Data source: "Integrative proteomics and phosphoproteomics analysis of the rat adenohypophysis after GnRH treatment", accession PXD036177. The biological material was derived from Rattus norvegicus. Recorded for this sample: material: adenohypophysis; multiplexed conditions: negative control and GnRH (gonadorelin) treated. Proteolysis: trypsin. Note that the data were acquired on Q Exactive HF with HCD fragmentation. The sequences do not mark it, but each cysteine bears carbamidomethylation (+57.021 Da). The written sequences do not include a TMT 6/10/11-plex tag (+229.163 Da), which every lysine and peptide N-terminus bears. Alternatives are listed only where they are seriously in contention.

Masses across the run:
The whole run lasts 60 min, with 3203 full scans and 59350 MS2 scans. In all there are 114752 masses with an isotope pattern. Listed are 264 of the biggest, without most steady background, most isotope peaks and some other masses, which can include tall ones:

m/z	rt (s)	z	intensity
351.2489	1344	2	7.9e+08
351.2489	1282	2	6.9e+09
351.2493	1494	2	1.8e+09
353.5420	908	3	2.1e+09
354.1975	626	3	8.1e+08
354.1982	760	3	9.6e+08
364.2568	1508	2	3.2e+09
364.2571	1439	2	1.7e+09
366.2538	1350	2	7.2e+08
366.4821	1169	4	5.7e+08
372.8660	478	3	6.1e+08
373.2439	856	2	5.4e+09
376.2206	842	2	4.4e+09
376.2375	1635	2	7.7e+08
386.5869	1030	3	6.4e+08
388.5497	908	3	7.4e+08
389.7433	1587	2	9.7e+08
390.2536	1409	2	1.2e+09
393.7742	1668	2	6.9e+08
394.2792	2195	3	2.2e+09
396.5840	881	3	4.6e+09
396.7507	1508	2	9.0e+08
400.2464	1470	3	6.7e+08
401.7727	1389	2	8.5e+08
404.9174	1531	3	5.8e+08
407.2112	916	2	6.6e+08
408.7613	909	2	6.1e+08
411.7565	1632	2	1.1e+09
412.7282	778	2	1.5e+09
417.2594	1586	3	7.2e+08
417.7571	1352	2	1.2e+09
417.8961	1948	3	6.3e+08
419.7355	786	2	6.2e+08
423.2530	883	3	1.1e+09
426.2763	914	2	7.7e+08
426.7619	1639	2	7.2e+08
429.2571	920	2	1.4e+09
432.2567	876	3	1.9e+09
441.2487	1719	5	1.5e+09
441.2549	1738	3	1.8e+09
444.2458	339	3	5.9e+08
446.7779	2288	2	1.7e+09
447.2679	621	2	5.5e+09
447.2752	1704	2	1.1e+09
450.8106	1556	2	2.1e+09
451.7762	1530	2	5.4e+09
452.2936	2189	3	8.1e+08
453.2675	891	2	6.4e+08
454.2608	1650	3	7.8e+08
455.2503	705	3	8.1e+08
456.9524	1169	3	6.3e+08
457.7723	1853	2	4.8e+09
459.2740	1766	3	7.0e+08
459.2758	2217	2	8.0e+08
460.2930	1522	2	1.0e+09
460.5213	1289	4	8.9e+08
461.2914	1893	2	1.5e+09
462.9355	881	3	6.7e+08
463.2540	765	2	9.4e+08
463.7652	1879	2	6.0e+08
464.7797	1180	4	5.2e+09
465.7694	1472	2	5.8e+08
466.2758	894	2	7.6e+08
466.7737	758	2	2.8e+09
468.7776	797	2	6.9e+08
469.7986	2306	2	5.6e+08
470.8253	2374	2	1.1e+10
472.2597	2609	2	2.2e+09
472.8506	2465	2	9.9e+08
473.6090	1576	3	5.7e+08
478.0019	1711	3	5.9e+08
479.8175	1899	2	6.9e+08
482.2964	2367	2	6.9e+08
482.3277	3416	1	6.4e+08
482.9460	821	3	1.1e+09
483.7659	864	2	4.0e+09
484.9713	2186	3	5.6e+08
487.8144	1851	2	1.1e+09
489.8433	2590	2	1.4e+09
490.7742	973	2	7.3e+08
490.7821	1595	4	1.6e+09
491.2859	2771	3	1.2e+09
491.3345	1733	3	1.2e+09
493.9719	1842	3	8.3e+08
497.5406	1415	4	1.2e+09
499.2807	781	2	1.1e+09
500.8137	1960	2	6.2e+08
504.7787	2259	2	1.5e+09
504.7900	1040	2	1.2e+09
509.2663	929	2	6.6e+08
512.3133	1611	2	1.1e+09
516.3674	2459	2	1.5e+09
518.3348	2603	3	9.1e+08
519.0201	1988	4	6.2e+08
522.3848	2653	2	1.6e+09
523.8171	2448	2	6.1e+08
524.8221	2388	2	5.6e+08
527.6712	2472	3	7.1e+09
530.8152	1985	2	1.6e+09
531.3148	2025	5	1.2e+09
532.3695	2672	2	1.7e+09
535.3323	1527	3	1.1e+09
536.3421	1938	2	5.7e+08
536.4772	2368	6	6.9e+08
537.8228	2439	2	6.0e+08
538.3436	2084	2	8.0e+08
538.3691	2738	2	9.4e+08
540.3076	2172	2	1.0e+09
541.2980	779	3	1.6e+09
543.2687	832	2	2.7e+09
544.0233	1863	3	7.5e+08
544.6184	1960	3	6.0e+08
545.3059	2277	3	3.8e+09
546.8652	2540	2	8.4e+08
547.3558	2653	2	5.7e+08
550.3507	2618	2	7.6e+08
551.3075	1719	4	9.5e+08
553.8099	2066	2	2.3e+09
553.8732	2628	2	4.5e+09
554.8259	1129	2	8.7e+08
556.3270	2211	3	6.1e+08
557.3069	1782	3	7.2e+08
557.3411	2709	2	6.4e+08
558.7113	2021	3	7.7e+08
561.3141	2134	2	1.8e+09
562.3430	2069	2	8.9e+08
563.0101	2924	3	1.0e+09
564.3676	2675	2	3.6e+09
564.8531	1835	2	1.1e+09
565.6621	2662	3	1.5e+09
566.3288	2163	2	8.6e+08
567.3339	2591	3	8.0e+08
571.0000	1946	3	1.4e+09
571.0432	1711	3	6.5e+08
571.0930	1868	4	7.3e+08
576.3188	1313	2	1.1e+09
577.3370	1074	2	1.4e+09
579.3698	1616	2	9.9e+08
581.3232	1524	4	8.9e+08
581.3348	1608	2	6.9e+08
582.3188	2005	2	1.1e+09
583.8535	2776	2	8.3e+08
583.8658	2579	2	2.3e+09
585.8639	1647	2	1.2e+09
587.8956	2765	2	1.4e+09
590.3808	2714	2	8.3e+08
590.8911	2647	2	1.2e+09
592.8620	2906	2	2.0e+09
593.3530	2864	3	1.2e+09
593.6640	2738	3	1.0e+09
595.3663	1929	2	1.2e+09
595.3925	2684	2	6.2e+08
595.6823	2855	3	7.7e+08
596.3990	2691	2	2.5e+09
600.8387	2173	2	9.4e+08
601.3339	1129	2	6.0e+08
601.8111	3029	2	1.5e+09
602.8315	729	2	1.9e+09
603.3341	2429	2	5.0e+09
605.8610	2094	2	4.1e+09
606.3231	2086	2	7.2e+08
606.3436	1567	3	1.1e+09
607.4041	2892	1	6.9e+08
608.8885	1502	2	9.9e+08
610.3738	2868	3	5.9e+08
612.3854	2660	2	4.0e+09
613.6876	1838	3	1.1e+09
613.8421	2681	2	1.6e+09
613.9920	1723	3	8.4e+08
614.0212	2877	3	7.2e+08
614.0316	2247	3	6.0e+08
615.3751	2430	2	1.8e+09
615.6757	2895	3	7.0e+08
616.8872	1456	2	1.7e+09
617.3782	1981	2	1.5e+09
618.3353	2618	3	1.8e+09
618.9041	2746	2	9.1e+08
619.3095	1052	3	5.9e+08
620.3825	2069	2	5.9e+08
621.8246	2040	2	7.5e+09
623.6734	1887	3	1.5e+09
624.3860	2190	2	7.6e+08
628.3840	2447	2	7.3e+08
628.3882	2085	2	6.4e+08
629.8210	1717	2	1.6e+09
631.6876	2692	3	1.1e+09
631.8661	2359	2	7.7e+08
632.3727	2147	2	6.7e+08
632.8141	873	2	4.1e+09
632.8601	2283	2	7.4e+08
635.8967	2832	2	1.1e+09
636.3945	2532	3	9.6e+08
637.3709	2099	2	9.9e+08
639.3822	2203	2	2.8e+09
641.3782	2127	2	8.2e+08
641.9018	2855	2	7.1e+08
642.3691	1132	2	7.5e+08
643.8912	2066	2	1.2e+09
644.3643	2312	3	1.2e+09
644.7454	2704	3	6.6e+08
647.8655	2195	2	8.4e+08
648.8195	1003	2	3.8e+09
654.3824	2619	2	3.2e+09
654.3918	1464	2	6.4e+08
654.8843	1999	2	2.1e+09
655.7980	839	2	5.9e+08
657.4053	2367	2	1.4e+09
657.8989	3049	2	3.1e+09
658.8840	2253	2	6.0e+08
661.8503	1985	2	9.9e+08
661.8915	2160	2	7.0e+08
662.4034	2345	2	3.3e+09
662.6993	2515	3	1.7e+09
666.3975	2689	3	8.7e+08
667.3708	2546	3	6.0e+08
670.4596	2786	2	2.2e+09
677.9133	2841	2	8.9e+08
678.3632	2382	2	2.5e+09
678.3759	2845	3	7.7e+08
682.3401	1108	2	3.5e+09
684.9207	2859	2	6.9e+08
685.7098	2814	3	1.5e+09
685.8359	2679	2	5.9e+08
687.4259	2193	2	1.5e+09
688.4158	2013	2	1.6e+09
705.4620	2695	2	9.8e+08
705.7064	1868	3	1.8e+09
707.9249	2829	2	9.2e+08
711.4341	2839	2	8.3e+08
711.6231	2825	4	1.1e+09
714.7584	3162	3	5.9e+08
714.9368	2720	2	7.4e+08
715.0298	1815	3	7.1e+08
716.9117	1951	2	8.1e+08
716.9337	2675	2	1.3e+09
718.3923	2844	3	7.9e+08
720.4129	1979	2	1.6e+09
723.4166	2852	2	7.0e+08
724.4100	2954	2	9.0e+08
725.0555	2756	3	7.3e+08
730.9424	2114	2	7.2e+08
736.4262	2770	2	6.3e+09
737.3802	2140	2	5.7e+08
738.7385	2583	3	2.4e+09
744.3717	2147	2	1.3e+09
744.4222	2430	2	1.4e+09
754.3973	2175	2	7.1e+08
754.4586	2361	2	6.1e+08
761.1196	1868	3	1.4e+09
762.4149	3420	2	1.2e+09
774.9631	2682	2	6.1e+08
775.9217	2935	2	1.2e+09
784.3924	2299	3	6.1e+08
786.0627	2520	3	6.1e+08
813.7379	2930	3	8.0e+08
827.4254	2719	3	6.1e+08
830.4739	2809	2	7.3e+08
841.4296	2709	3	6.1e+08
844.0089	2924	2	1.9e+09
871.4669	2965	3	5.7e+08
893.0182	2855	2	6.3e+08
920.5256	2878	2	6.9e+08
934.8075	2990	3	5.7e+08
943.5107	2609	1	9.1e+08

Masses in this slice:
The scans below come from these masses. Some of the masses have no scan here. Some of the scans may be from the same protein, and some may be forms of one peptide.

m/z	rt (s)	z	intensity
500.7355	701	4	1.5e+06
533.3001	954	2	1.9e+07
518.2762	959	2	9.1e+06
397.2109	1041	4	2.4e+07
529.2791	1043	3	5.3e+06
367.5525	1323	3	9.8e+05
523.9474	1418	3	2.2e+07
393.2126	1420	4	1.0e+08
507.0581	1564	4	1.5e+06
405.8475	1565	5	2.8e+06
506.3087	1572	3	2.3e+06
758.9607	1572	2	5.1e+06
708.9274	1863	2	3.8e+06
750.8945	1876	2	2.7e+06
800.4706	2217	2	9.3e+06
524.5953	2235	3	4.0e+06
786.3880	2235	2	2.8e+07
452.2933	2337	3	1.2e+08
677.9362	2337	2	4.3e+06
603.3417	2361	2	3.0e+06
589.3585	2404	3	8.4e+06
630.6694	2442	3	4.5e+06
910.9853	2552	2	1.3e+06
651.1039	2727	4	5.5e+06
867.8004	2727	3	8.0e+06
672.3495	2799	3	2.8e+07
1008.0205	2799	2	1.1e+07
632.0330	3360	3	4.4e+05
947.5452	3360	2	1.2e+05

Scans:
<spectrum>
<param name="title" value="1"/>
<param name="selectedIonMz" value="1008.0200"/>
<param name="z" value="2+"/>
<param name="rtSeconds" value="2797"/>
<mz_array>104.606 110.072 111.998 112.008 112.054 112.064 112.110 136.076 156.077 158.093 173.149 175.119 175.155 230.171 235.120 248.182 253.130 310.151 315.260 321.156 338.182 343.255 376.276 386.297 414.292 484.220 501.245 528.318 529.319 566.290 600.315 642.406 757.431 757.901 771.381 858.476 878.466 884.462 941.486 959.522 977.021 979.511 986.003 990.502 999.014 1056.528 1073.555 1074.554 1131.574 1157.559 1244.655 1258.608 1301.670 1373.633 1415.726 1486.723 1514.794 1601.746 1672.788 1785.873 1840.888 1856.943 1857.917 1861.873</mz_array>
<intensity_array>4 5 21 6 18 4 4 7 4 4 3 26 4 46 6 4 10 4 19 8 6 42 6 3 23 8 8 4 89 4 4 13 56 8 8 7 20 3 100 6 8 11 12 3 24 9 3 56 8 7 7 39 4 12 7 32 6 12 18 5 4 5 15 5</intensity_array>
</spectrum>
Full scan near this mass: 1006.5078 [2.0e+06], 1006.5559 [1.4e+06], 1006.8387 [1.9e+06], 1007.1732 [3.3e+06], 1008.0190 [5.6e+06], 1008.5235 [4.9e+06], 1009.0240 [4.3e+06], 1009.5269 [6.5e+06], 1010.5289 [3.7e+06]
Plausible peptides:
* LADLDTTDGLGNVYYR, probability 99%
Source protein: Nidogen 1 (Nid1, F1LM84)
Assignments: 136.076 [imm. Y]; 158.093 [y(1)-NH3]; 175.119 [y(1)]; 230.171 [whole tag]; 315.260 [a(1)]; 321.156 [y(2)-NH3]; 338.182 [y(2)]; 343.255 [b(1)]; 386.297 [a(2)]; 414.292 [b(2)]; 484.220 [y(3)-NH3]; 501.245 [y(3)]; 529.319 [b(3)]; 600.315 [y(4)]; 642.406 [b(4)]; 757.431 [b(5)]; 771.381 [y(6)]; 858.476 [b(6)]; 884.462 [y(7)]; 941.486 [y(8)]; 959.522 [b(7)]; 999.014 [precursor-H2O^2]; 1074.554 [b(8)]; 1131.574 [b(9)]; 1157.559 [y(10)]; 1244.655 [b(10)]; 1258.608 [y(11)]; 1301.670 [b(11)]; 1373.633 [y(12)]; 1415.726 [b(12)]; 1486.723 [y(13)]; 1514.794 [b(13)]; 1601.746 [y(14)]; 1672.788 [y(15)]

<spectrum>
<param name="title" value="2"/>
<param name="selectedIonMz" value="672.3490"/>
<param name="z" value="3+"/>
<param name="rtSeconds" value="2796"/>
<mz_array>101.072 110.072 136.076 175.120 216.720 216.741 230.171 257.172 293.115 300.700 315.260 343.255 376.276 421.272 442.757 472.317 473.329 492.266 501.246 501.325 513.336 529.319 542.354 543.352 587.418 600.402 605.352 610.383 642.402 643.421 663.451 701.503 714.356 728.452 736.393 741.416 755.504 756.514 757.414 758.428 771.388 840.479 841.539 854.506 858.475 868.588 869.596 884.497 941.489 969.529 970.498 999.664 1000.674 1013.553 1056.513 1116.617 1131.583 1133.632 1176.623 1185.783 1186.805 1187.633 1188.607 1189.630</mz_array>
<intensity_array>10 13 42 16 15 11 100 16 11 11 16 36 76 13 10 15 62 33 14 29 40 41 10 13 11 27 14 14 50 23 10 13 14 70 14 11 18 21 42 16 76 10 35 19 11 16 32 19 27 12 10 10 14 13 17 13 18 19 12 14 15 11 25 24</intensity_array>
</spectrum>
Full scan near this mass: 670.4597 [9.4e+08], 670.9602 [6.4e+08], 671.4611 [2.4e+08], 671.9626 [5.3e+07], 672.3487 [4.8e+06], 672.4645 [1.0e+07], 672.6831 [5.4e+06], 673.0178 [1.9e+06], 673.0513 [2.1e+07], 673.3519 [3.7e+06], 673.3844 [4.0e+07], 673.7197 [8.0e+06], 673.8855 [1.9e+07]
The same neutral mass as scan 1, in a different charge state and at about the same time. Recurring here: that scan's b(3), b(4), b(6), b(9), y(1), y(3), y(6) and y(8).
Plausible peptides:
* LADLDTTDGLGNVYYR, probability 99%
Source protein: Nidogen 1 (Nid1, F1LM84)
Assignments: 136.076 [imm. Y]; 175.120 [y(1)]; 230.171 [whole tag]; 315.260 [a(1)]; 343.255 [b(1)]; 501.246 [y(3)]; 501.325 [a(3)]; 529.319 [b(3)]; 642.402 [b(4)]; 714.356 [y(5)]; 771.388 [y(6)]; 840.479 [b(6)-H2O]; 858.475 [b(6)]; 941.489 [y(8)]; 1056.513 [y(9)]; 1131.583 [b(9)]

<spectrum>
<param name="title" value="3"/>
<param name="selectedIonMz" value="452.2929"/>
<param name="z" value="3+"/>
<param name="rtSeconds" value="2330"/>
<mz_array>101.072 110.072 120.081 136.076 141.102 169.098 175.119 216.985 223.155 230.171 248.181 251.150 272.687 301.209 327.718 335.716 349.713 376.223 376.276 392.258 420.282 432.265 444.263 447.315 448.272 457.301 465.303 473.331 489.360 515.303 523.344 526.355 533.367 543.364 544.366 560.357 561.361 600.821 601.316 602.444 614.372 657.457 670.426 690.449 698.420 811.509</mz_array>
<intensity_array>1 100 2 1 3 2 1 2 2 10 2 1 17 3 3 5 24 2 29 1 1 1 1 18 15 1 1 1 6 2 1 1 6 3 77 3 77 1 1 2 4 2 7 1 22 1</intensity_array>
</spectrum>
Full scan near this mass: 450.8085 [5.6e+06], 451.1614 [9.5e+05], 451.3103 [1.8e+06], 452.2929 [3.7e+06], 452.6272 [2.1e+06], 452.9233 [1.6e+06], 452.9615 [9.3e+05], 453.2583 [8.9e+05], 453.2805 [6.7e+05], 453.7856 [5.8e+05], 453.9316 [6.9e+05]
Plausible peptides:
* AFLHIPAK, probability 99%
Source protein: Nidogen 1 (Nid1, F1LM84)
Assignments: 110.072 [imm. H]; 120.081 [imm. F]; 141.102 [internal PA-CO]; 169.098 [internal PA]; 223.155 [internal LH-CO]; 230.171 [whole tag]; 251.150 [internal LH]; 272.687 [y(3)^2]; 301.209 [b(1)]; 349.713 [b(4)^2]; 376.276 [y(1)]; 420.282 [a(2)]; 447.315 [y(2)]; 448.272 [b(2)]; 526.355 [y(3)-H2O]; 533.367 [a(3)]; 544.366 [y(3)]; 561.361 [b(3)]; 657.457 [y(4)]; 670.426 [a(4)]; 698.420 [b(4)]; 811.509 [b(5)]

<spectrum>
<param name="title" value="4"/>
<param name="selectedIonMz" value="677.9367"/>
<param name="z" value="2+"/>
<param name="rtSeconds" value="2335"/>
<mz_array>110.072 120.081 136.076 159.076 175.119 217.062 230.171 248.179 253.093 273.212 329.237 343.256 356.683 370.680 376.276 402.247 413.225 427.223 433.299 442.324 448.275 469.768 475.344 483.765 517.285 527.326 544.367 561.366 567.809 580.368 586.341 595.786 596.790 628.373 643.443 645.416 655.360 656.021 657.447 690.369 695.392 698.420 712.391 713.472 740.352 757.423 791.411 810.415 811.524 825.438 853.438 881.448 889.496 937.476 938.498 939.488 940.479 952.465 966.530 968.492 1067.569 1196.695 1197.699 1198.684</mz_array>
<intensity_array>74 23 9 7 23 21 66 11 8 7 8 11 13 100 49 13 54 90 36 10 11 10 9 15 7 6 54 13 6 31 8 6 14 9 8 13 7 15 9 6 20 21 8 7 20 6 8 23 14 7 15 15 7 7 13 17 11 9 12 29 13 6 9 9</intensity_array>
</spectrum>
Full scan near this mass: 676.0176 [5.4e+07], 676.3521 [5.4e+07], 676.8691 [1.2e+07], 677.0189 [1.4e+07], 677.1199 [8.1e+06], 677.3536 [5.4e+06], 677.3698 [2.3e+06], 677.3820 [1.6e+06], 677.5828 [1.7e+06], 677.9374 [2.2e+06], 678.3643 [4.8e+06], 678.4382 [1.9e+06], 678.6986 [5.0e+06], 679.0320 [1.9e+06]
The same neutral mass as scan 3, in a different charge state and at about the same time. Recurring here: that scan's b(2), b(3), b(4), y(1), y(3) and y(4).
Plausible peptides:
* AFLHIPAK, probability 98%
Source protein: Nidogen 1 (Nid1, F1LM84)
Assignments: 110.072 [imm. H]; 120.081 [imm. F]; 230.171 [whole tag]; 273.212 [a(1)]; 376.276 [y(1)]; 448.275 [b(2)]; 544.367 [y(3)]; 561.366 [b(3)]; 657.447 [y(4)]; 698.420 [b(4)]
Probable second peptide in the scan: SHDGNLLVSADDFGK [z=3] - 433.299 [y(2)]; 580.368 [y(3)]; 695.392 [y(4)]; 740.352 [b(5)]; 810.415 [y(5)]; 853.438 [b(6)]; 968.492 [y(7)]

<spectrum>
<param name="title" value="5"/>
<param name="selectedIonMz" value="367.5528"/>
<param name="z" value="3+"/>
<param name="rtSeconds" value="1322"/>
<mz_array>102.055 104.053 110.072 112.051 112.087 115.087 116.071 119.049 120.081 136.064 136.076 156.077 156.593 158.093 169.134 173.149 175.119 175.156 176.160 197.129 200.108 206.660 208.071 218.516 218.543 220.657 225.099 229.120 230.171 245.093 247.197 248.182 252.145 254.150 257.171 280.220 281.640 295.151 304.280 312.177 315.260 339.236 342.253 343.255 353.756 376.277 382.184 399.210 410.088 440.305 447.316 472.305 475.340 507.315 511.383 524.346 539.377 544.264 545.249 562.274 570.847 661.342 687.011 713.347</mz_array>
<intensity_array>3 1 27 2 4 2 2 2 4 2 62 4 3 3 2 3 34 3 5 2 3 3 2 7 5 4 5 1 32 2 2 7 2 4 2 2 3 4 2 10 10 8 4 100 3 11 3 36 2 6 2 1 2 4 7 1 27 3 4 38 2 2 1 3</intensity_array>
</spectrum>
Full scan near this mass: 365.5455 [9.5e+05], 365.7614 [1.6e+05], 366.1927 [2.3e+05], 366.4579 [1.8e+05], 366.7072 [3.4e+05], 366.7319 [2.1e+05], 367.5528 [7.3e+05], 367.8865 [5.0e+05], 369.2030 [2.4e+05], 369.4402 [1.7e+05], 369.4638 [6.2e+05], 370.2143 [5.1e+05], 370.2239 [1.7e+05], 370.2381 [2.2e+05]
Plausible peptides:
* IPVYSHR, probability 99%
Source protein: Transcription factor RFX4 (Rfx4, A0A8I5XZT6)
Assignments: 110.072 [imm. H]; 112.087 [imm. R-NH3]; 136.076 [imm. Y]; 156.593 [y(2)^2]; 158.093 [y(1)-NH3]; 169.134 [internal PV-CO]; 175.119 [y(1)]; 197.129 [internal PV]; 200.108 [y(3)^2]; 225.099 [internal SH]; 230.171 [whole tag]; 281.640 [y(4)^2]; 295.151 [y(2)-NH3]; 312.177 [y(2)]; 315.260 [a(1)]; 343.255 [b(1)]; 382.184 [y(3)-NH3]; 399.210 [y(3)]; 440.305 [b(2)]; 511.383 [a(3)]; 539.377 [b(3)]; 544.264 [y(4)-H2O]; 545.249 [y(4)-NH3]; 562.274 [y(4)]; 661.342 [y(5)]

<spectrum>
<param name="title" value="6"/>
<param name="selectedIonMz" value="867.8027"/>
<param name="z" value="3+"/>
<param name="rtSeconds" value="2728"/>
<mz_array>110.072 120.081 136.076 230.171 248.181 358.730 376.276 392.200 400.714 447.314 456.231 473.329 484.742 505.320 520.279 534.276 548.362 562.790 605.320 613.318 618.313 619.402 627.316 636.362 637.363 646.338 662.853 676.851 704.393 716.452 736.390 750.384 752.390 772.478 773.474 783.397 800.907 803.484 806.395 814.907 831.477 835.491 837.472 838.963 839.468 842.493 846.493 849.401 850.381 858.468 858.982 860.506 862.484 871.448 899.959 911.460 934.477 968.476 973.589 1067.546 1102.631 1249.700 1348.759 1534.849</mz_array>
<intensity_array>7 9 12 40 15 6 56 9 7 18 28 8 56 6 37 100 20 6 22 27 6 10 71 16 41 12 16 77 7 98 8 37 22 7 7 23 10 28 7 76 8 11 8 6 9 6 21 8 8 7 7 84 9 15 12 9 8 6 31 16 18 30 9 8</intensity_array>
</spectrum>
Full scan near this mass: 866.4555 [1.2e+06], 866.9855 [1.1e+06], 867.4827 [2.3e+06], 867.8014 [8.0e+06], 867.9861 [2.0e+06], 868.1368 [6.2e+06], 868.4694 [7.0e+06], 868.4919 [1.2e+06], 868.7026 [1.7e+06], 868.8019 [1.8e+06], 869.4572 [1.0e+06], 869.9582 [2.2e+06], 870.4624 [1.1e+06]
Plausible peptides:
* SSNAGHQGVWVFEIGSPATAK, probability 99%
Source protein: Nidogen 1 (Nid1, F1LM84)
Assignments: 110.072 [imm. H]; 120.081 [imm. F]; 230.171 [whole tag]; 358.730 [y(5)^2]; 376.276 [y(1)]; 392.200 [b(6)^2]; 447.314 [y(2)]; 456.231 [b(7)^2]; 484.742 [b(8)^2]; 534.276 [b(9)^2]; 548.362 [y(3)]; 618.313 [b(10)-H2O^2]; 619.402 [y(4)]; 627.316 [b(10)^2]; 646.338 [b(5)]; 676.851 [b(11)^2]; 716.452 [y(5)]; 750.384 [b(12)^2]; 783.397 [b(6)]; 803.484 [y(6)]; 806.395 [b(13)-NH3^2]; 814.907 [b(13)^2]; 842.493 [y(7)-H2O]; 860.506 [y(7)]; 871.448 [b(14)^2]; 899.959 [b(15)^2]; 911.460 [b(7)]; 934.477 [b(16)-H2O^2]; 968.476 [b(8)]; 973.589 [y(8)]; 1067.546 [b(9)]; 1102.631 [y(9)]; 1249.700 [y(10)]; 1348.759 [y(11)]; 1534.849 [y(12)]

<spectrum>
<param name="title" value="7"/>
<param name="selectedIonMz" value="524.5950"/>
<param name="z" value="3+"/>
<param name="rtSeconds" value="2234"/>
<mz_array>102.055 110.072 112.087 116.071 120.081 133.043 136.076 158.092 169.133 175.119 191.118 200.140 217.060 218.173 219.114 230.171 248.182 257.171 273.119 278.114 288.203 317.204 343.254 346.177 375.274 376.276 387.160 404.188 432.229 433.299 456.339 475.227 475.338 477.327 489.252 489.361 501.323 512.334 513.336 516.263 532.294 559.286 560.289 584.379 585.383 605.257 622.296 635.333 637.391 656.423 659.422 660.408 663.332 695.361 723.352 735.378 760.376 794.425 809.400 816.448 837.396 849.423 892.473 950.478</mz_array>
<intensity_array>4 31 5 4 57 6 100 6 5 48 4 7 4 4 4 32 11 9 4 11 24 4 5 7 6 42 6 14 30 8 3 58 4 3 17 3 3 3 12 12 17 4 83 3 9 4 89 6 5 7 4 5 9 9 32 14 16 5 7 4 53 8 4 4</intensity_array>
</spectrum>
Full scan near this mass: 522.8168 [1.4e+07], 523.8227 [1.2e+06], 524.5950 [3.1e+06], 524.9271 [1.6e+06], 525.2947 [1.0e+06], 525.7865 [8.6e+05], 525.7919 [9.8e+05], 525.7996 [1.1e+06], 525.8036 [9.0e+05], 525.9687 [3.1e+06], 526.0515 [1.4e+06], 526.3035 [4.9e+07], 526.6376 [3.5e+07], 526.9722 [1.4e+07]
Plausible peptides:
* SN[Deamidated]GAYNIFANDR, probability 99%
Source protein: Nidogen 1 (Nid1, F1LM84)
Assignments: 112.087 [imm. R-NH3]; 120.081 [imm. F]; 136.076 [imm. Y]; 158.092 [y(1)-NH3]; 175.119 [y(1)]; 191.118 [internal FA-CO]; 219.114 [internal FA]; 230.171 [whole tag]; 273.119 [y(2)-NH3]; 278.114 [internal YN]; 317.204 [b(1)]; 387.160 [y(3)-NH3]; 404.188 [y(3)]; 432.229 [b(2)]; 475.227 [y(4)]; 489.252 [b(3)]; 532.294 [a(4)]; 560.289 [b(4)]; 622.296 [y(5)]; 695.361 [a(5)]; 723.352 [b(5)]; 735.378 [y(6)]; 809.400 [a(6)]; 837.396 [b(6)]; 849.423 [y(7)]; 950.478 [b(7)]

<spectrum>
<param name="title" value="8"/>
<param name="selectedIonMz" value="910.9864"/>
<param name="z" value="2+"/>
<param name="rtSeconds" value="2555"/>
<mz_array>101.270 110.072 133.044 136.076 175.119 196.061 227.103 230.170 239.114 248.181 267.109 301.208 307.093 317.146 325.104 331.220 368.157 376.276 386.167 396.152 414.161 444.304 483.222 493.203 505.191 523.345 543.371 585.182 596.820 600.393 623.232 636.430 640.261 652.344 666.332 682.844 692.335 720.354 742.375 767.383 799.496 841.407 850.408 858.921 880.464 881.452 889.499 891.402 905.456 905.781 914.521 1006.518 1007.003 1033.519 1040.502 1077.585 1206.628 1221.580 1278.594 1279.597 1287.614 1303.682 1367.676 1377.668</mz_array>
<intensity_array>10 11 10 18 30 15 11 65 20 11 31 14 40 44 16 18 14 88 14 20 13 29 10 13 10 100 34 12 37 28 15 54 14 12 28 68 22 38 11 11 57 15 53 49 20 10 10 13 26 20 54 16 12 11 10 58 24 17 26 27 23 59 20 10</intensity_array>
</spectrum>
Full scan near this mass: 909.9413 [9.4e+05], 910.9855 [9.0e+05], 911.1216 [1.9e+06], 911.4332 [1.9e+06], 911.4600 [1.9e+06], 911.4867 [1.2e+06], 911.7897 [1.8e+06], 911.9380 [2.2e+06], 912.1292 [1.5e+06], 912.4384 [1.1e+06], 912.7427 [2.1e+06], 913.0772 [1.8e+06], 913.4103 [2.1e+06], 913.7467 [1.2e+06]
Plausible peptides:
* TLVGPPPPSYTCFR, probability 70%
Source protein: RB binding protein 6, ubiquitin ligase (Rbbp6, A0ABK0LEQ4), if the peptide is right
Assignments: 133.044 [imm. C(cam)]; 136.076 [imm. Y]; 175.119 [y(1)]; 230.170 [whole tag]; 331.220 [b(1)]; 444.304 [b(2)]; 543.371 [b(3)]; 600.393 [b(4)]; 1221.580 [y(10)]; 1278.594 [y(11)]; 1279.597 [y(11) isotope]; 1377.668 [y(12)]
Probable second peptide in the scan: ASYDTLCVLDGDKDSINCAR [z=3] - 666.332 [b(4)]; 767.383 [b(5)]; 880.464 [b(6)]; 1040.502 [b(7)]; 1367.676 [b(10)]

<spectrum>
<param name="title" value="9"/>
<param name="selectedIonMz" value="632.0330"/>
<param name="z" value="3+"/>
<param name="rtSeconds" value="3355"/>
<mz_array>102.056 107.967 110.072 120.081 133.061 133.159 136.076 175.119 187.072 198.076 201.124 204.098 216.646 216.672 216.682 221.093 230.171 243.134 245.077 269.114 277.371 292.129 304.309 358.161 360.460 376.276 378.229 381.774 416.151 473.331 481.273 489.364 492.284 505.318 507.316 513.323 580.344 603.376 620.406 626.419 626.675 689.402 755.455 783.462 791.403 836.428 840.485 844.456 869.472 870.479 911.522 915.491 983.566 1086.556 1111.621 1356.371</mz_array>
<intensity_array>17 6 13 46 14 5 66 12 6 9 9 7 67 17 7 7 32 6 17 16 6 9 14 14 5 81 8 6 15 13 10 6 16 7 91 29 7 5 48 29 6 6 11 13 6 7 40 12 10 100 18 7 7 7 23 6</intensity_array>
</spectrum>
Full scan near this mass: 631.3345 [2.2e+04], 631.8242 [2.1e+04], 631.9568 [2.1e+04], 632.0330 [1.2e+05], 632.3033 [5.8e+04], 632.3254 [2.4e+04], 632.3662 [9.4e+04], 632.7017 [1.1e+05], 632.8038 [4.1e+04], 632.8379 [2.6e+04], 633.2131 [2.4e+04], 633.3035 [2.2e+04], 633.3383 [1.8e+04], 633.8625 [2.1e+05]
Plausible peptides:
* SPVLEDIAGYLMK, probability 99%
Source protein: Apolipoprotein B-100 (Apob, Q7TMA5)
Assignments: 102.056 [imm. E]; 136.076 [imm. Y]; 221.093 [internal GY]; 230.171 [whole tag]; 243.134 [internal LE]; 245.077 [internal ED]; 292.129 [internal AGY]; 358.161 [internal LED]; 376.276 [y(1)]; 507.316 [y(2)]; 513.323 [b(3)]; 603.376 [y(3)-NH3]; 620.406 [y(3)]; 755.455 [b(5)]; 783.462 [y(4)]; 840.485 [y(5)]; 870.479 [b(6)]; 911.522 [y(6)]; 983.566 [b(7)]; 1111.621 [b(9)]

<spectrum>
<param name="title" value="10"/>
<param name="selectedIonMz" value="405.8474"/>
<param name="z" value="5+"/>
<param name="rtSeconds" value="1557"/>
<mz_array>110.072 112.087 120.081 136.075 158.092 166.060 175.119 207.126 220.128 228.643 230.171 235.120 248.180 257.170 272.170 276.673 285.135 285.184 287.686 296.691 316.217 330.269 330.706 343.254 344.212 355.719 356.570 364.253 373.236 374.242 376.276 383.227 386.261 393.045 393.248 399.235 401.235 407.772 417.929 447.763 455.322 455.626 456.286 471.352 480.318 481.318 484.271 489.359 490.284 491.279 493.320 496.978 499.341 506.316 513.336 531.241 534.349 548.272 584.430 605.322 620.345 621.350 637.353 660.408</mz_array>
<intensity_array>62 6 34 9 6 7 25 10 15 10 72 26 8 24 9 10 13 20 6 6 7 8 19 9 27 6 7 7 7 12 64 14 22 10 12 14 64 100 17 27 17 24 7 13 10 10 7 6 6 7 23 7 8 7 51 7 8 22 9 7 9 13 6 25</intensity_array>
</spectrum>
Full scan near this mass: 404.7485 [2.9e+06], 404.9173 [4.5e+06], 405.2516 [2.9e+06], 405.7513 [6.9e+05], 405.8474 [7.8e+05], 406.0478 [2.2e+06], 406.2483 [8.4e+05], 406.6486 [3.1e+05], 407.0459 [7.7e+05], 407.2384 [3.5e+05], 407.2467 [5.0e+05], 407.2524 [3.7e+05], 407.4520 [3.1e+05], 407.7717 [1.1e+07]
Plausible peptides:
* NGM[Oxidation]ILKPHFHK, probability 99%
Source protein: Large ribosomal subunit protein eL13 (Rpl13, P41123)
Assignments: 110.072 [imm. H]; 120.081 [imm. F]; 207.126 [internal PH-CO]; 230.171 [whole tag]; 235.120 [internal PH]; 257.170 [y(2)^2]; 285.135 [internal HF]; 316.217 [a(1)]; 330.706 [y(3)^2]; 344.212 [b(1)]; 373.236 [a(2)]; 376.276 [y(1)]; 383.227 [b(2)-H2O]; 393.045 [precursor-CH4SO^5]; 393.248 [precursor-CH4SO^5 isotope]; 399.235 [y(4)^2]; 401.235 [b(2)]; 417.929 [y(6)^3]; 447.763 [y(5)^2]; 455.322 [internal KP]; 455.626 [y(7)^3]; 471.352 [internal LK]; 484.271 [b(3)-CH4SO]; 493.320 [y(8)^3]; 513.336 [y(2)]; 531.241 [b(3)-NH3]; 548.272 [b(3)]; 660.408 [y(3)]

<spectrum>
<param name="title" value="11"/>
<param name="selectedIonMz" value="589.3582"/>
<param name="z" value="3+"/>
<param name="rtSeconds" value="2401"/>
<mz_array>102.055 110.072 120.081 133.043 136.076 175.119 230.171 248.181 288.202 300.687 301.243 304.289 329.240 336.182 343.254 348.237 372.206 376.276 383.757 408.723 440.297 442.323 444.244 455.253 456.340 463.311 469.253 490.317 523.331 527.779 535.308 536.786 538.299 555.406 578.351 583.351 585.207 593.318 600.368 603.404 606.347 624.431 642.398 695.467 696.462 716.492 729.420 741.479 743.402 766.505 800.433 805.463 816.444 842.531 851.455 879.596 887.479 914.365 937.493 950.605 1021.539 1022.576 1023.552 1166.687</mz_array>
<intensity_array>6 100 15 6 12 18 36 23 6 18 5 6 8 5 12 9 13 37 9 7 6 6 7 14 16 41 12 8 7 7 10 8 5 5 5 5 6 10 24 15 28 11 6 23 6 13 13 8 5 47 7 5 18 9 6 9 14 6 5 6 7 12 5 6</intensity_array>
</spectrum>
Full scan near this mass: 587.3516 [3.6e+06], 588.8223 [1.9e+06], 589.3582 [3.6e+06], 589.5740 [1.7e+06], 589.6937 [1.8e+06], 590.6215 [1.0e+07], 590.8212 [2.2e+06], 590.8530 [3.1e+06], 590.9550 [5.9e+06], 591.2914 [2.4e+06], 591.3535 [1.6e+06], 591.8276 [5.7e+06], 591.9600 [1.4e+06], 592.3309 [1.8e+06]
Plausible peptides:
* LLPAAALASEHSK, probability 99%
Source protein: RB binding protein 6, ubiquitin ligase (Rbbp6, A0ABK0LEQ4)
Assignments: 102.055 [imm. E]; 110.072 [imm. H]; 230.171 [whole tag]; 300.687 [y(3)^2]; 343.254 [b(1)]; 376.276 [y(1)]; 408.723 [y(5)^2]; 444.244 [y(6)^2]; 456.340 [b(2)]; 463.311 [y(2)]; 583.351 [precursor-H2O^3]; 600.368 [y(3)]; 624.431 [b(4)]; 695.467 [b(5)]; 729.420 [y(4)]; 766.505 [b(6)]; 816.444 [y(5)]; 879.596 [b(7)]; 887.479 [y(6)]; 1166.687 [b(10)]

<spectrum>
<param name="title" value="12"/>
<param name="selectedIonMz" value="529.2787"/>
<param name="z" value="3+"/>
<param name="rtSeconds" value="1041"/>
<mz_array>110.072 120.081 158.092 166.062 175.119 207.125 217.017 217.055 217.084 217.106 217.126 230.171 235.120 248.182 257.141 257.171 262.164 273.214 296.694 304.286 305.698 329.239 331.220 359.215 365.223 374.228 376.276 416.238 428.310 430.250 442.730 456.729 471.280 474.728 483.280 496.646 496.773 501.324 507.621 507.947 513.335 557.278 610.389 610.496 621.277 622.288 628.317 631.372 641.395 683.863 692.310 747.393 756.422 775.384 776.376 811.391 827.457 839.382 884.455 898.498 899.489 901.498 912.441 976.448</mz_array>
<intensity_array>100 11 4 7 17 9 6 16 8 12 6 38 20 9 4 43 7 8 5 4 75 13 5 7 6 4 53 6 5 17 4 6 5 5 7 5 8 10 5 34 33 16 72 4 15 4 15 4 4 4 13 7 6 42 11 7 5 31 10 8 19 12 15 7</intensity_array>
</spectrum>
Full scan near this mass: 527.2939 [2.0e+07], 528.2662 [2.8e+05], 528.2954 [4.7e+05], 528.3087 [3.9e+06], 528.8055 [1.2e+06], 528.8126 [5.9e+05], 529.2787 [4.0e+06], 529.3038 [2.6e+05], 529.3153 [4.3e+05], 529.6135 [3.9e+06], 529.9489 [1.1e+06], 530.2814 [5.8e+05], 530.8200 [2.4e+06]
Plausible peptides:
* EM[Oxidation]DAFHPHK, probability 99%
Source protein: Nidogen 1 (Nid1, F1LM84)
Assignments: 110.072 [imm. H]; 120.081 [imm. F]; 207.125 [internal HP-CO]; 230.171 [whole tag]; 235.120 [internal HP]; 257.171 [y(2)^2]; 305.698 [y(3)^2]; 331.220 [a(1)]; 359.215 [b(1)]; 374.228 [y(4)^2]; 376.276 [y(1)]; 483.280 [y(6)^2]; 507.947 [precursor-CH4SO^3]; 513.335 [y(2)]; 557.278 [b(3)-CH4SO]; 610.389 [y(3)]; 621.277 [b(3)]; 628.317 [b(4)-CH4SO]; 692.310 [b(4)]; 775.384 [b(5)-CH4SO]; 811.391 [a(5)]; 839.382 [b(5)]; 912.441 [b(6)-CH4SO]; 976.448 [b(6)]

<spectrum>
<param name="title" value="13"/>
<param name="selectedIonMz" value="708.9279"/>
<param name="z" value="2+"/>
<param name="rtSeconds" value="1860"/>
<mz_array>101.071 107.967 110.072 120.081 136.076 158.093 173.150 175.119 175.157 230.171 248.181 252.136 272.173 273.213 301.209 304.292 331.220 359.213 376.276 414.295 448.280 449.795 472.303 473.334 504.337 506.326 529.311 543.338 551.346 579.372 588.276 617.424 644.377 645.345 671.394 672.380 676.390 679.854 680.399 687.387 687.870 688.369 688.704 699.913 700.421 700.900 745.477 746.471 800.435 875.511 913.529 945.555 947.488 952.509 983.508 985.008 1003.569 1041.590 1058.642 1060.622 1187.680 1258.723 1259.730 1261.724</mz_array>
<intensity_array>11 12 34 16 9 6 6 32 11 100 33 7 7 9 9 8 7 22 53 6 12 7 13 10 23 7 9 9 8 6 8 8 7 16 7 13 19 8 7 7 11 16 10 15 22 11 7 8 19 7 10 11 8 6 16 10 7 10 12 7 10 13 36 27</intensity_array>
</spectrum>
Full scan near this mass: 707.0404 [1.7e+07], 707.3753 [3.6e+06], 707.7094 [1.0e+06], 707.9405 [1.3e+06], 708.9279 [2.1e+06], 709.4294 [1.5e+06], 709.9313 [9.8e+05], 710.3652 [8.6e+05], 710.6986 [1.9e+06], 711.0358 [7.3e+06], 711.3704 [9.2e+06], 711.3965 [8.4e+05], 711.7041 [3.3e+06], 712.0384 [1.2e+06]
Plausible peptides:
* ELAAGQIEK, probability 75%
Source protein: RB binding protein 6, ubiquitin ligase (Rbbp6, A0ABK0LEQ4), if the peptide is right
Assignments: 101.071 [imm. Q]; 230.171 [whole tag]; 331.220 [a(1)]; 359.213 [b(1)]; 376.276 [y(1)]; 472.303 [b(2)]; 543.338 [b(3)]; 671.394 [b(5)]; 699.913 [precursor-H2O^2]; 700.421 [precursor-NH3^2]; 746.471 [y(4)]; 945.555 [y(7)]; 1041.590 [b(8)]; 1058.642 [y(8)]

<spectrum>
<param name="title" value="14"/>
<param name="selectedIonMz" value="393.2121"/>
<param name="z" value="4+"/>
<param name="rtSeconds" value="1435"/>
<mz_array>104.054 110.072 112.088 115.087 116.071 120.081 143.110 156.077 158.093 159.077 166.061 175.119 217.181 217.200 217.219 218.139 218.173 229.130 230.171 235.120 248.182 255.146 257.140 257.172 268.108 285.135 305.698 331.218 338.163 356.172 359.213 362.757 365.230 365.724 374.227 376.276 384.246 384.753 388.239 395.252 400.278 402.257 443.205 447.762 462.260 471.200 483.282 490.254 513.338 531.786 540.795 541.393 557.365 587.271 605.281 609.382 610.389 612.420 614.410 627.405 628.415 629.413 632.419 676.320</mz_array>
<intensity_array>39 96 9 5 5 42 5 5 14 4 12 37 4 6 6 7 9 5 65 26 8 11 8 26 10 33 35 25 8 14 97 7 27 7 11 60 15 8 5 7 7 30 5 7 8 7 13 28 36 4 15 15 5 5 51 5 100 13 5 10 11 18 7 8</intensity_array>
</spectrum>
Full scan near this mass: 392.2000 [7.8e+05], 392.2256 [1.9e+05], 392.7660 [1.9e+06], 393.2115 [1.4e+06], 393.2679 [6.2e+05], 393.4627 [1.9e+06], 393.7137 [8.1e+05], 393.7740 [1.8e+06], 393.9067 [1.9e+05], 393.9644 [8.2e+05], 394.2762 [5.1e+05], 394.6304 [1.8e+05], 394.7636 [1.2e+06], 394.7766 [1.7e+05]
Compared with scan 12, this peptide measures about 15.99 Da lighter. Shared peaks include that scan's b(1), y(1), y(2), y(2)^2, y(3), y(3)^2, y(4)^2 and y(6)^2. Shifted by that mass: scan 12's b(3) to 605.281, b(4) to 676.320.
Plausible peptides:
* EMDAFHPHK, probability 99%
Source protein: Nidogen 1 (Nid1, F1LM84)
Assignments: 104.054 [imm. M]; 110.072 [imm. H]; 120.081 [imm. F]; 230.171 [whole tag]; 235.120 [internal HP]; 257.140 [internal FH-CO]; 257.172 [y(2)^2]; 285.135 [internal FH]; 305.698 [y(3)^2]; 331.218 [a(1)]; 356.172 [internal AFH]; 359.213 [b(1)]; 374.227 [y(4)^2]; 376.276 [y(1)]; 447.762 [y(5)^2]; 462.260 [a(2)]; 471.200 [internal DAFH]; 483.282 [y(6)^2]; 490.254 [b(2)]; 513.338 [y(2)]; 531.786 [y(7)-H2O^2]; 540.795 [y(7)^2]; 587.271 [b(3)-H2O]; 605.281 [b(3)]; 610.389 [y(3)]; 676.320 [b(4)]

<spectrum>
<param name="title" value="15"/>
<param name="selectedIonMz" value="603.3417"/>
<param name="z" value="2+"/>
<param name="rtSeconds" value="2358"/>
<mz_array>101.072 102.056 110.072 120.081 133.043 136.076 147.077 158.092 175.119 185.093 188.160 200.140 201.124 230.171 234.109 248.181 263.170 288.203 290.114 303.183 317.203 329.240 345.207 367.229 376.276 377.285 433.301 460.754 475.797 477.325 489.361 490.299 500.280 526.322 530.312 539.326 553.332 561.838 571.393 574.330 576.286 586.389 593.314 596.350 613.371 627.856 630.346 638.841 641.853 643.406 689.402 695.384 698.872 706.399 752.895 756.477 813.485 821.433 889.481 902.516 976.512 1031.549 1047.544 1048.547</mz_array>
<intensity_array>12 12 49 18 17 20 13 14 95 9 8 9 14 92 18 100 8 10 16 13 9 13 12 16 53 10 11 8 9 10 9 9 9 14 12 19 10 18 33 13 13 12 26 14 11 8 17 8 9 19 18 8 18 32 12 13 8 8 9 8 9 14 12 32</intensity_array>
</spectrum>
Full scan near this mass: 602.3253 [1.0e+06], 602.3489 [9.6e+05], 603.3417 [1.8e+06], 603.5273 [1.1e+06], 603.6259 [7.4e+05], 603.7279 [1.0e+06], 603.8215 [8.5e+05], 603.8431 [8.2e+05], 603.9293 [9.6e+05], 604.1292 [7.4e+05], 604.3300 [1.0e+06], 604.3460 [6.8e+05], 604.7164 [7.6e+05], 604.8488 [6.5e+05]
Plausible peptides:
* SFQ[Deamidated]LPVER, probability 98%
Source protein: Nidogen 1 (Nid1, F1LM84)
Assignments: 102.056 [imm. E]; 120.081 [imm. F]; 158.092 [y(1)-NH3]; 175.119 [y(1)]; 230.171 [whole tag]; 317.203 [b(1)]; 500.280 [y(4)]; 576.286 [b(3)-NH3]; 593.314 [b(3)]; 613.371 [y(5)]; 706.399 [b(4)]; 889.481 [y(7)]; 902.516 [b(6)]

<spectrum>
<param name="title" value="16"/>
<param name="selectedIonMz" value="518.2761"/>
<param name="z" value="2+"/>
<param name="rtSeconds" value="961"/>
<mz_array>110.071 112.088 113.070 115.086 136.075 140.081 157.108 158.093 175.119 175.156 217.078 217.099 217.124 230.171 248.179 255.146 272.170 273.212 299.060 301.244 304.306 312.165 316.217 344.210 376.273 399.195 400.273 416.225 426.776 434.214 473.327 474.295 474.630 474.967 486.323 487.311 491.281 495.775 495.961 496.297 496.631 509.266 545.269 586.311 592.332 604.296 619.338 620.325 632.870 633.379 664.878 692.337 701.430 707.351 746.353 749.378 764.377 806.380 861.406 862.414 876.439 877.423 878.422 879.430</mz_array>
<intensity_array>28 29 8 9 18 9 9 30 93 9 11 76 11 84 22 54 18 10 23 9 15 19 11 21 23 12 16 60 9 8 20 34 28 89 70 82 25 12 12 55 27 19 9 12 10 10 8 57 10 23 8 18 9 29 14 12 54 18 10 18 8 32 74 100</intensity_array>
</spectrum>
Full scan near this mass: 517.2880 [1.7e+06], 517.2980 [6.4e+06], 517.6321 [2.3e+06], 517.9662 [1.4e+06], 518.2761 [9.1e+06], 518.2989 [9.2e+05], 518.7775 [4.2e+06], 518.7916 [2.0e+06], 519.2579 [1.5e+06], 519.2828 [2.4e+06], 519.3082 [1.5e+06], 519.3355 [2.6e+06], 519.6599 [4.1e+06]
Plausible peptides:
* NFESGPR, probability 99%
Source protein: RB binding protein 6, ubiquitin ligase (Rbbp6, A0ABK0LEQ4)
Assignments: 112.088 [imm. R-NH3]; 157.108 [y(1)-H2O]; 158.093 [y(1)-NH3]; 175.119 [y(1)]; 230.171 [whole tag]; 255.146 [y(2)-NH3]; 272.170 [y(2)]; 312.165 [y(3)-NH3]; 316.217 [a(1)]; 344.210 [b(1)]; 399.195 [y(4)-NH3]; 416.225 [y(4)]; 491.281 [b(2)]; 509.266 [precursor-H2O^2]; 545.269 [y(5)]; 592.332 [a(3)]; 620.325 [b(3)]; 692.337 [y(6)]; 707.351 [b(4)]; 764.377 [b(5)]

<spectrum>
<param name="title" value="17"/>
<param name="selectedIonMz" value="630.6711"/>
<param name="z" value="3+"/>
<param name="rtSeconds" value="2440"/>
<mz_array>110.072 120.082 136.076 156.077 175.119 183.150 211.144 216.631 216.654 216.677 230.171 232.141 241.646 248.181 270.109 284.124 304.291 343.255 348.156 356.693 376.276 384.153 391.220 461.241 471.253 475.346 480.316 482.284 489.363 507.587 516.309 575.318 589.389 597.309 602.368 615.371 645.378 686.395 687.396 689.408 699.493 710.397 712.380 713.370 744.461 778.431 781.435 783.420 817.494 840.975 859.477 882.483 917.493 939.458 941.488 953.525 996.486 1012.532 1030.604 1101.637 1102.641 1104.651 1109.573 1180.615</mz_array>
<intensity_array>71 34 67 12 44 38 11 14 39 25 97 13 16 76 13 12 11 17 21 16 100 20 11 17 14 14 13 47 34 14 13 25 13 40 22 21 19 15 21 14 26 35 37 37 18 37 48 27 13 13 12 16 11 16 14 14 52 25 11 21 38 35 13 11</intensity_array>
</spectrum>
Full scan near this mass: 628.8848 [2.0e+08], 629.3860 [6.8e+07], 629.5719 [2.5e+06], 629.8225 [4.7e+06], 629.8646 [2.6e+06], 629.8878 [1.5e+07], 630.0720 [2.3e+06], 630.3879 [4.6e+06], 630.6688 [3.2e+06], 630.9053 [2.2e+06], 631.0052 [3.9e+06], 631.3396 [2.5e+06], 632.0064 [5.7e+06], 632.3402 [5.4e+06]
Plausible peptides:
* Q[Ammonia-loss]DLGSPEGIALDHLGR, probability 60%
Source protein: Nidogen 1 (Nid1, F1LM84), if the peptide is right
Assignments: 110.072 [imm. H]; 175.119 [y(1)]; 230.171 [whole tag]; 232.141 [y(2)]; 241.646 [y(4)^2]; 284.124 [internal PEG]; 391.220 [y(7)^2]; 482.284 [y(4)]; 597.309 [y(5)]; 710.397 [y(6)]; 713.370 [b(5)]; 781.435 [y(7)]; 939.458 [b(7)]; 996.486 [b(8)]; 1109.573 [b(9)]; 1180.615 [b(10)]

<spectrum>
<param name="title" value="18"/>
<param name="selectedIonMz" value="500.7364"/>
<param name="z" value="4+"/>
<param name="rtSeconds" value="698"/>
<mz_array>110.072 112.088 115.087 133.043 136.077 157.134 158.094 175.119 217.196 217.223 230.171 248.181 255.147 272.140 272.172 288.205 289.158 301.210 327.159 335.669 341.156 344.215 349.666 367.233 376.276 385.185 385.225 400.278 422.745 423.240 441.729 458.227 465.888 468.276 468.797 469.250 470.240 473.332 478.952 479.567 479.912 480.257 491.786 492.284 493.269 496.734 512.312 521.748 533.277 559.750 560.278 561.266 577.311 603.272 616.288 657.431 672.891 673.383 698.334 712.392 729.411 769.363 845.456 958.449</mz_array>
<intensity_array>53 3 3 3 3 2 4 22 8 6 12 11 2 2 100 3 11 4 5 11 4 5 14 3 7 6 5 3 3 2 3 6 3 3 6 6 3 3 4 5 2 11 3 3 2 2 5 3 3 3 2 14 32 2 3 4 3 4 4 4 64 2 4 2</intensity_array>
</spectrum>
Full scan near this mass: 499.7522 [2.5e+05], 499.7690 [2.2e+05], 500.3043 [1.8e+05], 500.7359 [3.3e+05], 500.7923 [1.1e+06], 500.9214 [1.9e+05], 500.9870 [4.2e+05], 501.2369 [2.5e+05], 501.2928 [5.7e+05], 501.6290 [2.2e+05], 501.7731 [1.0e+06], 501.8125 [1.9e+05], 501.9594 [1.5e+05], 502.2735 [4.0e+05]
Plausible peptides:
* CGNHAICNNH[Oxidation]PGTFR, probability 70%
Source protein: Nidogen 1 (Nid1, F1LM84), if the peptide is right
Assignments: 110.072 [imm. H]; 112.088 [imm. R-NH3]; 133.043 [imm. C(cam)]; 158.094 [y(1)-NH3]; 175.119 [y(1)]; 230.171 [whole tag]; 289.158 [y(5)^2]; 341.156 [b(4)-NH3^2]; 349.666 [b(4)^2]; 385.185 [b(5)^2]; 423.240 [y(3)]; 441.729 [b(6)^2]; 480.257 [y(4)]; 521.748 [b(7)^2]; 533.277 [a(3)]; 559.750 [y(9)^2]; 560.278 [y(5)-NH3]; 561.266 [b(3)]; 577.311 [y(5)]; 616.288 [y(10)^2]; 698.334 [b(4)]; 769.363 [b(5)]; 958.449 [y(8)]

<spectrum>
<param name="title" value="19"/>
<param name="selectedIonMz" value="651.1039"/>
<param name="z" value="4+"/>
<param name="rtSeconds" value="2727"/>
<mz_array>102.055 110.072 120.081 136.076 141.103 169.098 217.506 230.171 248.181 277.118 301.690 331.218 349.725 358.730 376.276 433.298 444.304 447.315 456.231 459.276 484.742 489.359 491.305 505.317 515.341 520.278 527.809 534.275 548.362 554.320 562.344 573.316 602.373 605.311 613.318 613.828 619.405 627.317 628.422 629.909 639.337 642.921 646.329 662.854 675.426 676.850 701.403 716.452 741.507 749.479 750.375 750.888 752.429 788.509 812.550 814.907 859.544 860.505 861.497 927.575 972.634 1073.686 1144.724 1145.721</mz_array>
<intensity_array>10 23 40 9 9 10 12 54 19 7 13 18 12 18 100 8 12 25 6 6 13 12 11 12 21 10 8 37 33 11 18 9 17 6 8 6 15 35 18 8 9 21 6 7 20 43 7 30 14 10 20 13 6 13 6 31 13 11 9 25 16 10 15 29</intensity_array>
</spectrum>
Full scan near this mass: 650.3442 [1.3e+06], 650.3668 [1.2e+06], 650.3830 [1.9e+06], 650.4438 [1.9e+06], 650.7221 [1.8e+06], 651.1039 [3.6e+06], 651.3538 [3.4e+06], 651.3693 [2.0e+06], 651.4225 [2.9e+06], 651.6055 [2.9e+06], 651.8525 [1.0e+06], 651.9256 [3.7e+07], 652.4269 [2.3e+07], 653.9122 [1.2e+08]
Same neutral mass as scan 6, at another charge and at about the same time. Shared peaks include scan 6's b(13)^2, y(1), y(2), y(3), y(4), y(5), y(5)^2 and y(7).
Plausible peptides:
* SSNAGHQGVWVFEIGSPATAK, probability 99%
Source protein: Nidogen 1 (Nid1, F1LM84)
Assignments: 102.055 [imm. E]; 110.072 [imm. H]; 120.081 [imm. F]; 141.103 [internal PA-CO]; 169.098 [internal PA]; 230.171 [whole tag]; 277.118 [internal FE]; 301.690 [y(4)-NH3^2]; 349.725 [y(5)-H2O^2]; 358.730 [y(5)^2]; 376.276 [y(1)]; 447.315 [y(2)]; 456.231 [b(7)^2]; 484.742 [b(8)^2]; 534.275 [b(9)^2]; 548.362 [y(3)]; 602.373 [y(4)-NH3]; 619.405 [y(4)]; 627.317 [b(10)^2]; 676.850 [b(11)^2]; 716.452 [y(5)]; 814.907 [b(13)^2]; 860.505 [y(7)]

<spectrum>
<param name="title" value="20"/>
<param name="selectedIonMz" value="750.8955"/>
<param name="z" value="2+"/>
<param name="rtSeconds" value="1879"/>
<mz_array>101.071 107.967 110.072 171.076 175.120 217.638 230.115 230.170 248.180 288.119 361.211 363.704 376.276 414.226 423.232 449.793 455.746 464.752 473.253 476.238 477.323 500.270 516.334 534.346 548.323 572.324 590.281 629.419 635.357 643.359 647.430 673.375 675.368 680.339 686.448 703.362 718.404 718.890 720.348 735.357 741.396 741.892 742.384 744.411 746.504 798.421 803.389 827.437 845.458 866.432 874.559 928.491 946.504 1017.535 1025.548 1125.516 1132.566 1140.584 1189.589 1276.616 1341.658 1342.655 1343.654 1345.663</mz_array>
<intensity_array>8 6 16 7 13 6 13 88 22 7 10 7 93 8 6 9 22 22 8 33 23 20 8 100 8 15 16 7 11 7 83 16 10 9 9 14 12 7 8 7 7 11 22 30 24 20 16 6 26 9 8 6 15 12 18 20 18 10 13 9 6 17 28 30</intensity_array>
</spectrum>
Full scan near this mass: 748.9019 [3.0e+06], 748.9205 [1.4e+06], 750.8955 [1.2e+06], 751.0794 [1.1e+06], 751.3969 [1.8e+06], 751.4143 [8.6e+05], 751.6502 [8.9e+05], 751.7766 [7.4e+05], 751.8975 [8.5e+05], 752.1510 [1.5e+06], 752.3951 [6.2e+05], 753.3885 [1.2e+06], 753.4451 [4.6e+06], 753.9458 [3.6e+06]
Plausible peptides:
* MDNIYSGDK, probability 99%
Source protein: Apolipoprotein B-100 (Apob, Q7TMA5)
Assignments: 230.170 [whole tag]; 361.211 [b(1)]; 376.276 [y(1)]; 476.238 [b(2)]; 548.323 [y(3)]; 590.281 [b(3)]; 635.357 [y(4)]; 675.368 [a(4)]; 703.362 [b(4)]; 741.892 [precursor-H2O^2]; 742.384 [precursor-NH3^2]; 798.421 [y(5)]; 866.432 [b(5)]; 1025.548 [y(7)]; 1125.516 [b(8)]; 1140.584 [y(8)]

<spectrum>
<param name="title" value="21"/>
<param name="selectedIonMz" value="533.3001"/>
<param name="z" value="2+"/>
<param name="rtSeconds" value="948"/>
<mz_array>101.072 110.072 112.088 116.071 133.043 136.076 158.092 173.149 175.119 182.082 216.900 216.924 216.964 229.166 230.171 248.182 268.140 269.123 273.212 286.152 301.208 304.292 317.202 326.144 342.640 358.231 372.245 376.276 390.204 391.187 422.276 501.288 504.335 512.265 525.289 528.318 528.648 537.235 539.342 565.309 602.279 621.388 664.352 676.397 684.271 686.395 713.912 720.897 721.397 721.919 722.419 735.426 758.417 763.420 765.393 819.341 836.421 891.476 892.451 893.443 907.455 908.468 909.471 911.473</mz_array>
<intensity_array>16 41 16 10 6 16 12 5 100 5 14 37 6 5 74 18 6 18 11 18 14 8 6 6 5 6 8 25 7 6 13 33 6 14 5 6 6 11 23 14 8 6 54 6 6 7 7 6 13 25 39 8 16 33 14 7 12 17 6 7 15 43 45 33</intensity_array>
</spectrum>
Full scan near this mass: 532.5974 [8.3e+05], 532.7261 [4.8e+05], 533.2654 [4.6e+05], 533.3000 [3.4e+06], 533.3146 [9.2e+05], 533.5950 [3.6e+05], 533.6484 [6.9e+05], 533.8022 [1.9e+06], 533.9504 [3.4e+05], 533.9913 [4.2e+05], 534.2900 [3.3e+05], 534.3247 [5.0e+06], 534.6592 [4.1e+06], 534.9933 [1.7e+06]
Plausible peptides:
* AAEYVQR, probability 98%
Source protein: Nidogen 1 (Nid1, F1LM84)
Assignments: 101.072 [imm. Q]; 112.088 [imm. R-NH3]; 136.076 [imm. Y]; 158.092 [y(1)-NH3]; 175.119 [y(1)]; 230.171 [whole tag]; 273.212 [a(1)]; 286.152 [y(2)-NH3]; 301.208 [b(1)]; 372.245 [b(2)]; 501.288 [b(3)]; 565.309 [y(4)]; 664.352 [b(4)]; 735.426 [a(5)]; 763.420 [b(5)]; 765.393 [y(6)]; 891.476 [b(6)]

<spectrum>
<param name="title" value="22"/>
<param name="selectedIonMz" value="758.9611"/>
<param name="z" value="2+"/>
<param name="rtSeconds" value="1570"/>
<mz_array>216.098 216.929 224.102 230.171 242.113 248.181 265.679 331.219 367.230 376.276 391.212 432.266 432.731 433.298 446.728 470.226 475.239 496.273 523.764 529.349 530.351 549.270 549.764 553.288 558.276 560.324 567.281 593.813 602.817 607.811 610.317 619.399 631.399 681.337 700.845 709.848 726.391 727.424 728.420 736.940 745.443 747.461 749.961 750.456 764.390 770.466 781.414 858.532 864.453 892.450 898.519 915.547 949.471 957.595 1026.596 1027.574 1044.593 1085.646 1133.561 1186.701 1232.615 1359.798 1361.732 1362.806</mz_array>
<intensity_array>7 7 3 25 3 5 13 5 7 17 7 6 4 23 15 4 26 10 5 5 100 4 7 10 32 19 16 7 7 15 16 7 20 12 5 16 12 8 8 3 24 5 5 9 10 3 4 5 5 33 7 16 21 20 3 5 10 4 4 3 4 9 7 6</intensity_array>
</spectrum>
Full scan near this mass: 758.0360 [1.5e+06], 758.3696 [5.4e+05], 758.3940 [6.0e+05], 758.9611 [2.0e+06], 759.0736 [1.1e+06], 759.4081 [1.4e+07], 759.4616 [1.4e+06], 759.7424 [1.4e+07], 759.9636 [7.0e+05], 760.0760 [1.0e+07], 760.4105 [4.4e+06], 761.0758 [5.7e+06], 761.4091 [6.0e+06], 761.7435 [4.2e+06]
Plausible peptides:
* TTQPIQSVGK, probability 99%
Source protein: RB binding protein 6, ubiquitin ligase (Rbbp6, A0ABK0LEQ4)
Assignments: 230.171 [whole tag]; 331.219 [b(1)]; 376.276 [y(1)]; 432.266 [b(2)]; 433.298 [y(2)]; 560.324 [b(3)]; 619.399 [y(4)]; 747.461 [y(5)]; 749.961 [precursor-H2O^2]; 750.456 [precursor-H2O^2 isotope]; 770.466 [b(5)]; 898.519 [b(6)]; 957.595 [y(7)]; 1085.646 [y(8)]; 1186.701 [y(9)]

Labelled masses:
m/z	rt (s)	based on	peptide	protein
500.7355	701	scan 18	CGNHAICNNH[Oxidation]PGTFR (uncertain)	Nid1, if the peptide is right
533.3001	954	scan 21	AAEYVQR	Nid1
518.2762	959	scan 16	NFESGPR	Rbbp6
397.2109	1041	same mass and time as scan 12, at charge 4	EM[Oxidation]DAFHPHK	Nid1
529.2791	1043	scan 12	EM[Oxidation]DAFHPHK	Nid1
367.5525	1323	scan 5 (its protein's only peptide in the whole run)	IPVYSHR	Rfx4 (rests on one peptide)
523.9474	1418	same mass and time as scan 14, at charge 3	EMDAFHPHK	Nid1
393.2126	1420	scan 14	EMDAFHPHK	Nid1
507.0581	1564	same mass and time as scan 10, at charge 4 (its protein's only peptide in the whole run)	NGM[Oxidation]ILKPHFHK	Rpl13 (rests on one peptide)
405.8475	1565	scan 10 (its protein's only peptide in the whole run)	NGM[Oxidation]ILKPHFHK	Rpl13 (rests on one peptide)
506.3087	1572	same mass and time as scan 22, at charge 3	TTQPIQSVGK	Rbbp6
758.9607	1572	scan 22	TTQPIQSVGK	Rbbp6
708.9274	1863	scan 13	ELAAGQIEK (uncertain)	Rbbp6, if the peptide is right
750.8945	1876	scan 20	MDNIYSGDK	Apob
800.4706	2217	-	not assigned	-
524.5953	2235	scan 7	SN[Deamidated]GAYNIFANDR	Nid1
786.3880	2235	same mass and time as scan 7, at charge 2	SN[Deamidated]GAYNIFANDR	Nid1
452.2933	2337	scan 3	AFLHIPAK	Nid1
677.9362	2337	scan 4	AFLHIPAK	Nid1
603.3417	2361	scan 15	SFQ[Deamidated]LPVER	Nid1
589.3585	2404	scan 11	LLPAAALASEHSK	Rbbp6
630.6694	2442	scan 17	Q[Ammonia-loss]DLGSPEGIALDHLGR (uncertain)	Nid1, if the peptide is right
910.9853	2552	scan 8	TLVGPPPPSYTCFR (uncertain)	Rbbp6, if the peptide is right
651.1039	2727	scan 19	SSNAGHQGVWVFEIGSPATAK	Nid1
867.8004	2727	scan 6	SSNAGHQGVWVFEIGSPATAK	Nid1
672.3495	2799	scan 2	LADLDTTDGLGNVYYR	Nid1
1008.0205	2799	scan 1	LADLDTTDGLGNVYYR	Nid1
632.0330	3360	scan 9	SPVLEDIAGYLMK	Apob
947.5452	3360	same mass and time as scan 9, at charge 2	SPVLEDIAGYLMK	Apob

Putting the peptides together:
- Scans 1, 2, 3, 4, 6, 7, 12, 14, 15, 19 and 21: 7 peptides of Nidogen 1 (Nid1, F1LM84). These scans cover residues 108-123, 134-140, 232-243, 252-272, 351-358, 970-977 and 1182-1190 of its 1246 residues. Scans 17 and 18 may belong here too.
- Scans 9 and 20: 2 peptides of Apolipoprotein B-100 (Apob, Q7TMA5). These scans cover residues 448-460 and 1738-1746 of its 4743 residues.
- Scans 11, 16 and 22: 3 peptides of RB binding protein 6, ubiquitin ligase (Rbbp6, A0ABK0LEQ4). These scans cover residues 182-188, 475-487 and 1372-1381 of its 1827 residues. Scans 8 and 13 may belong here too.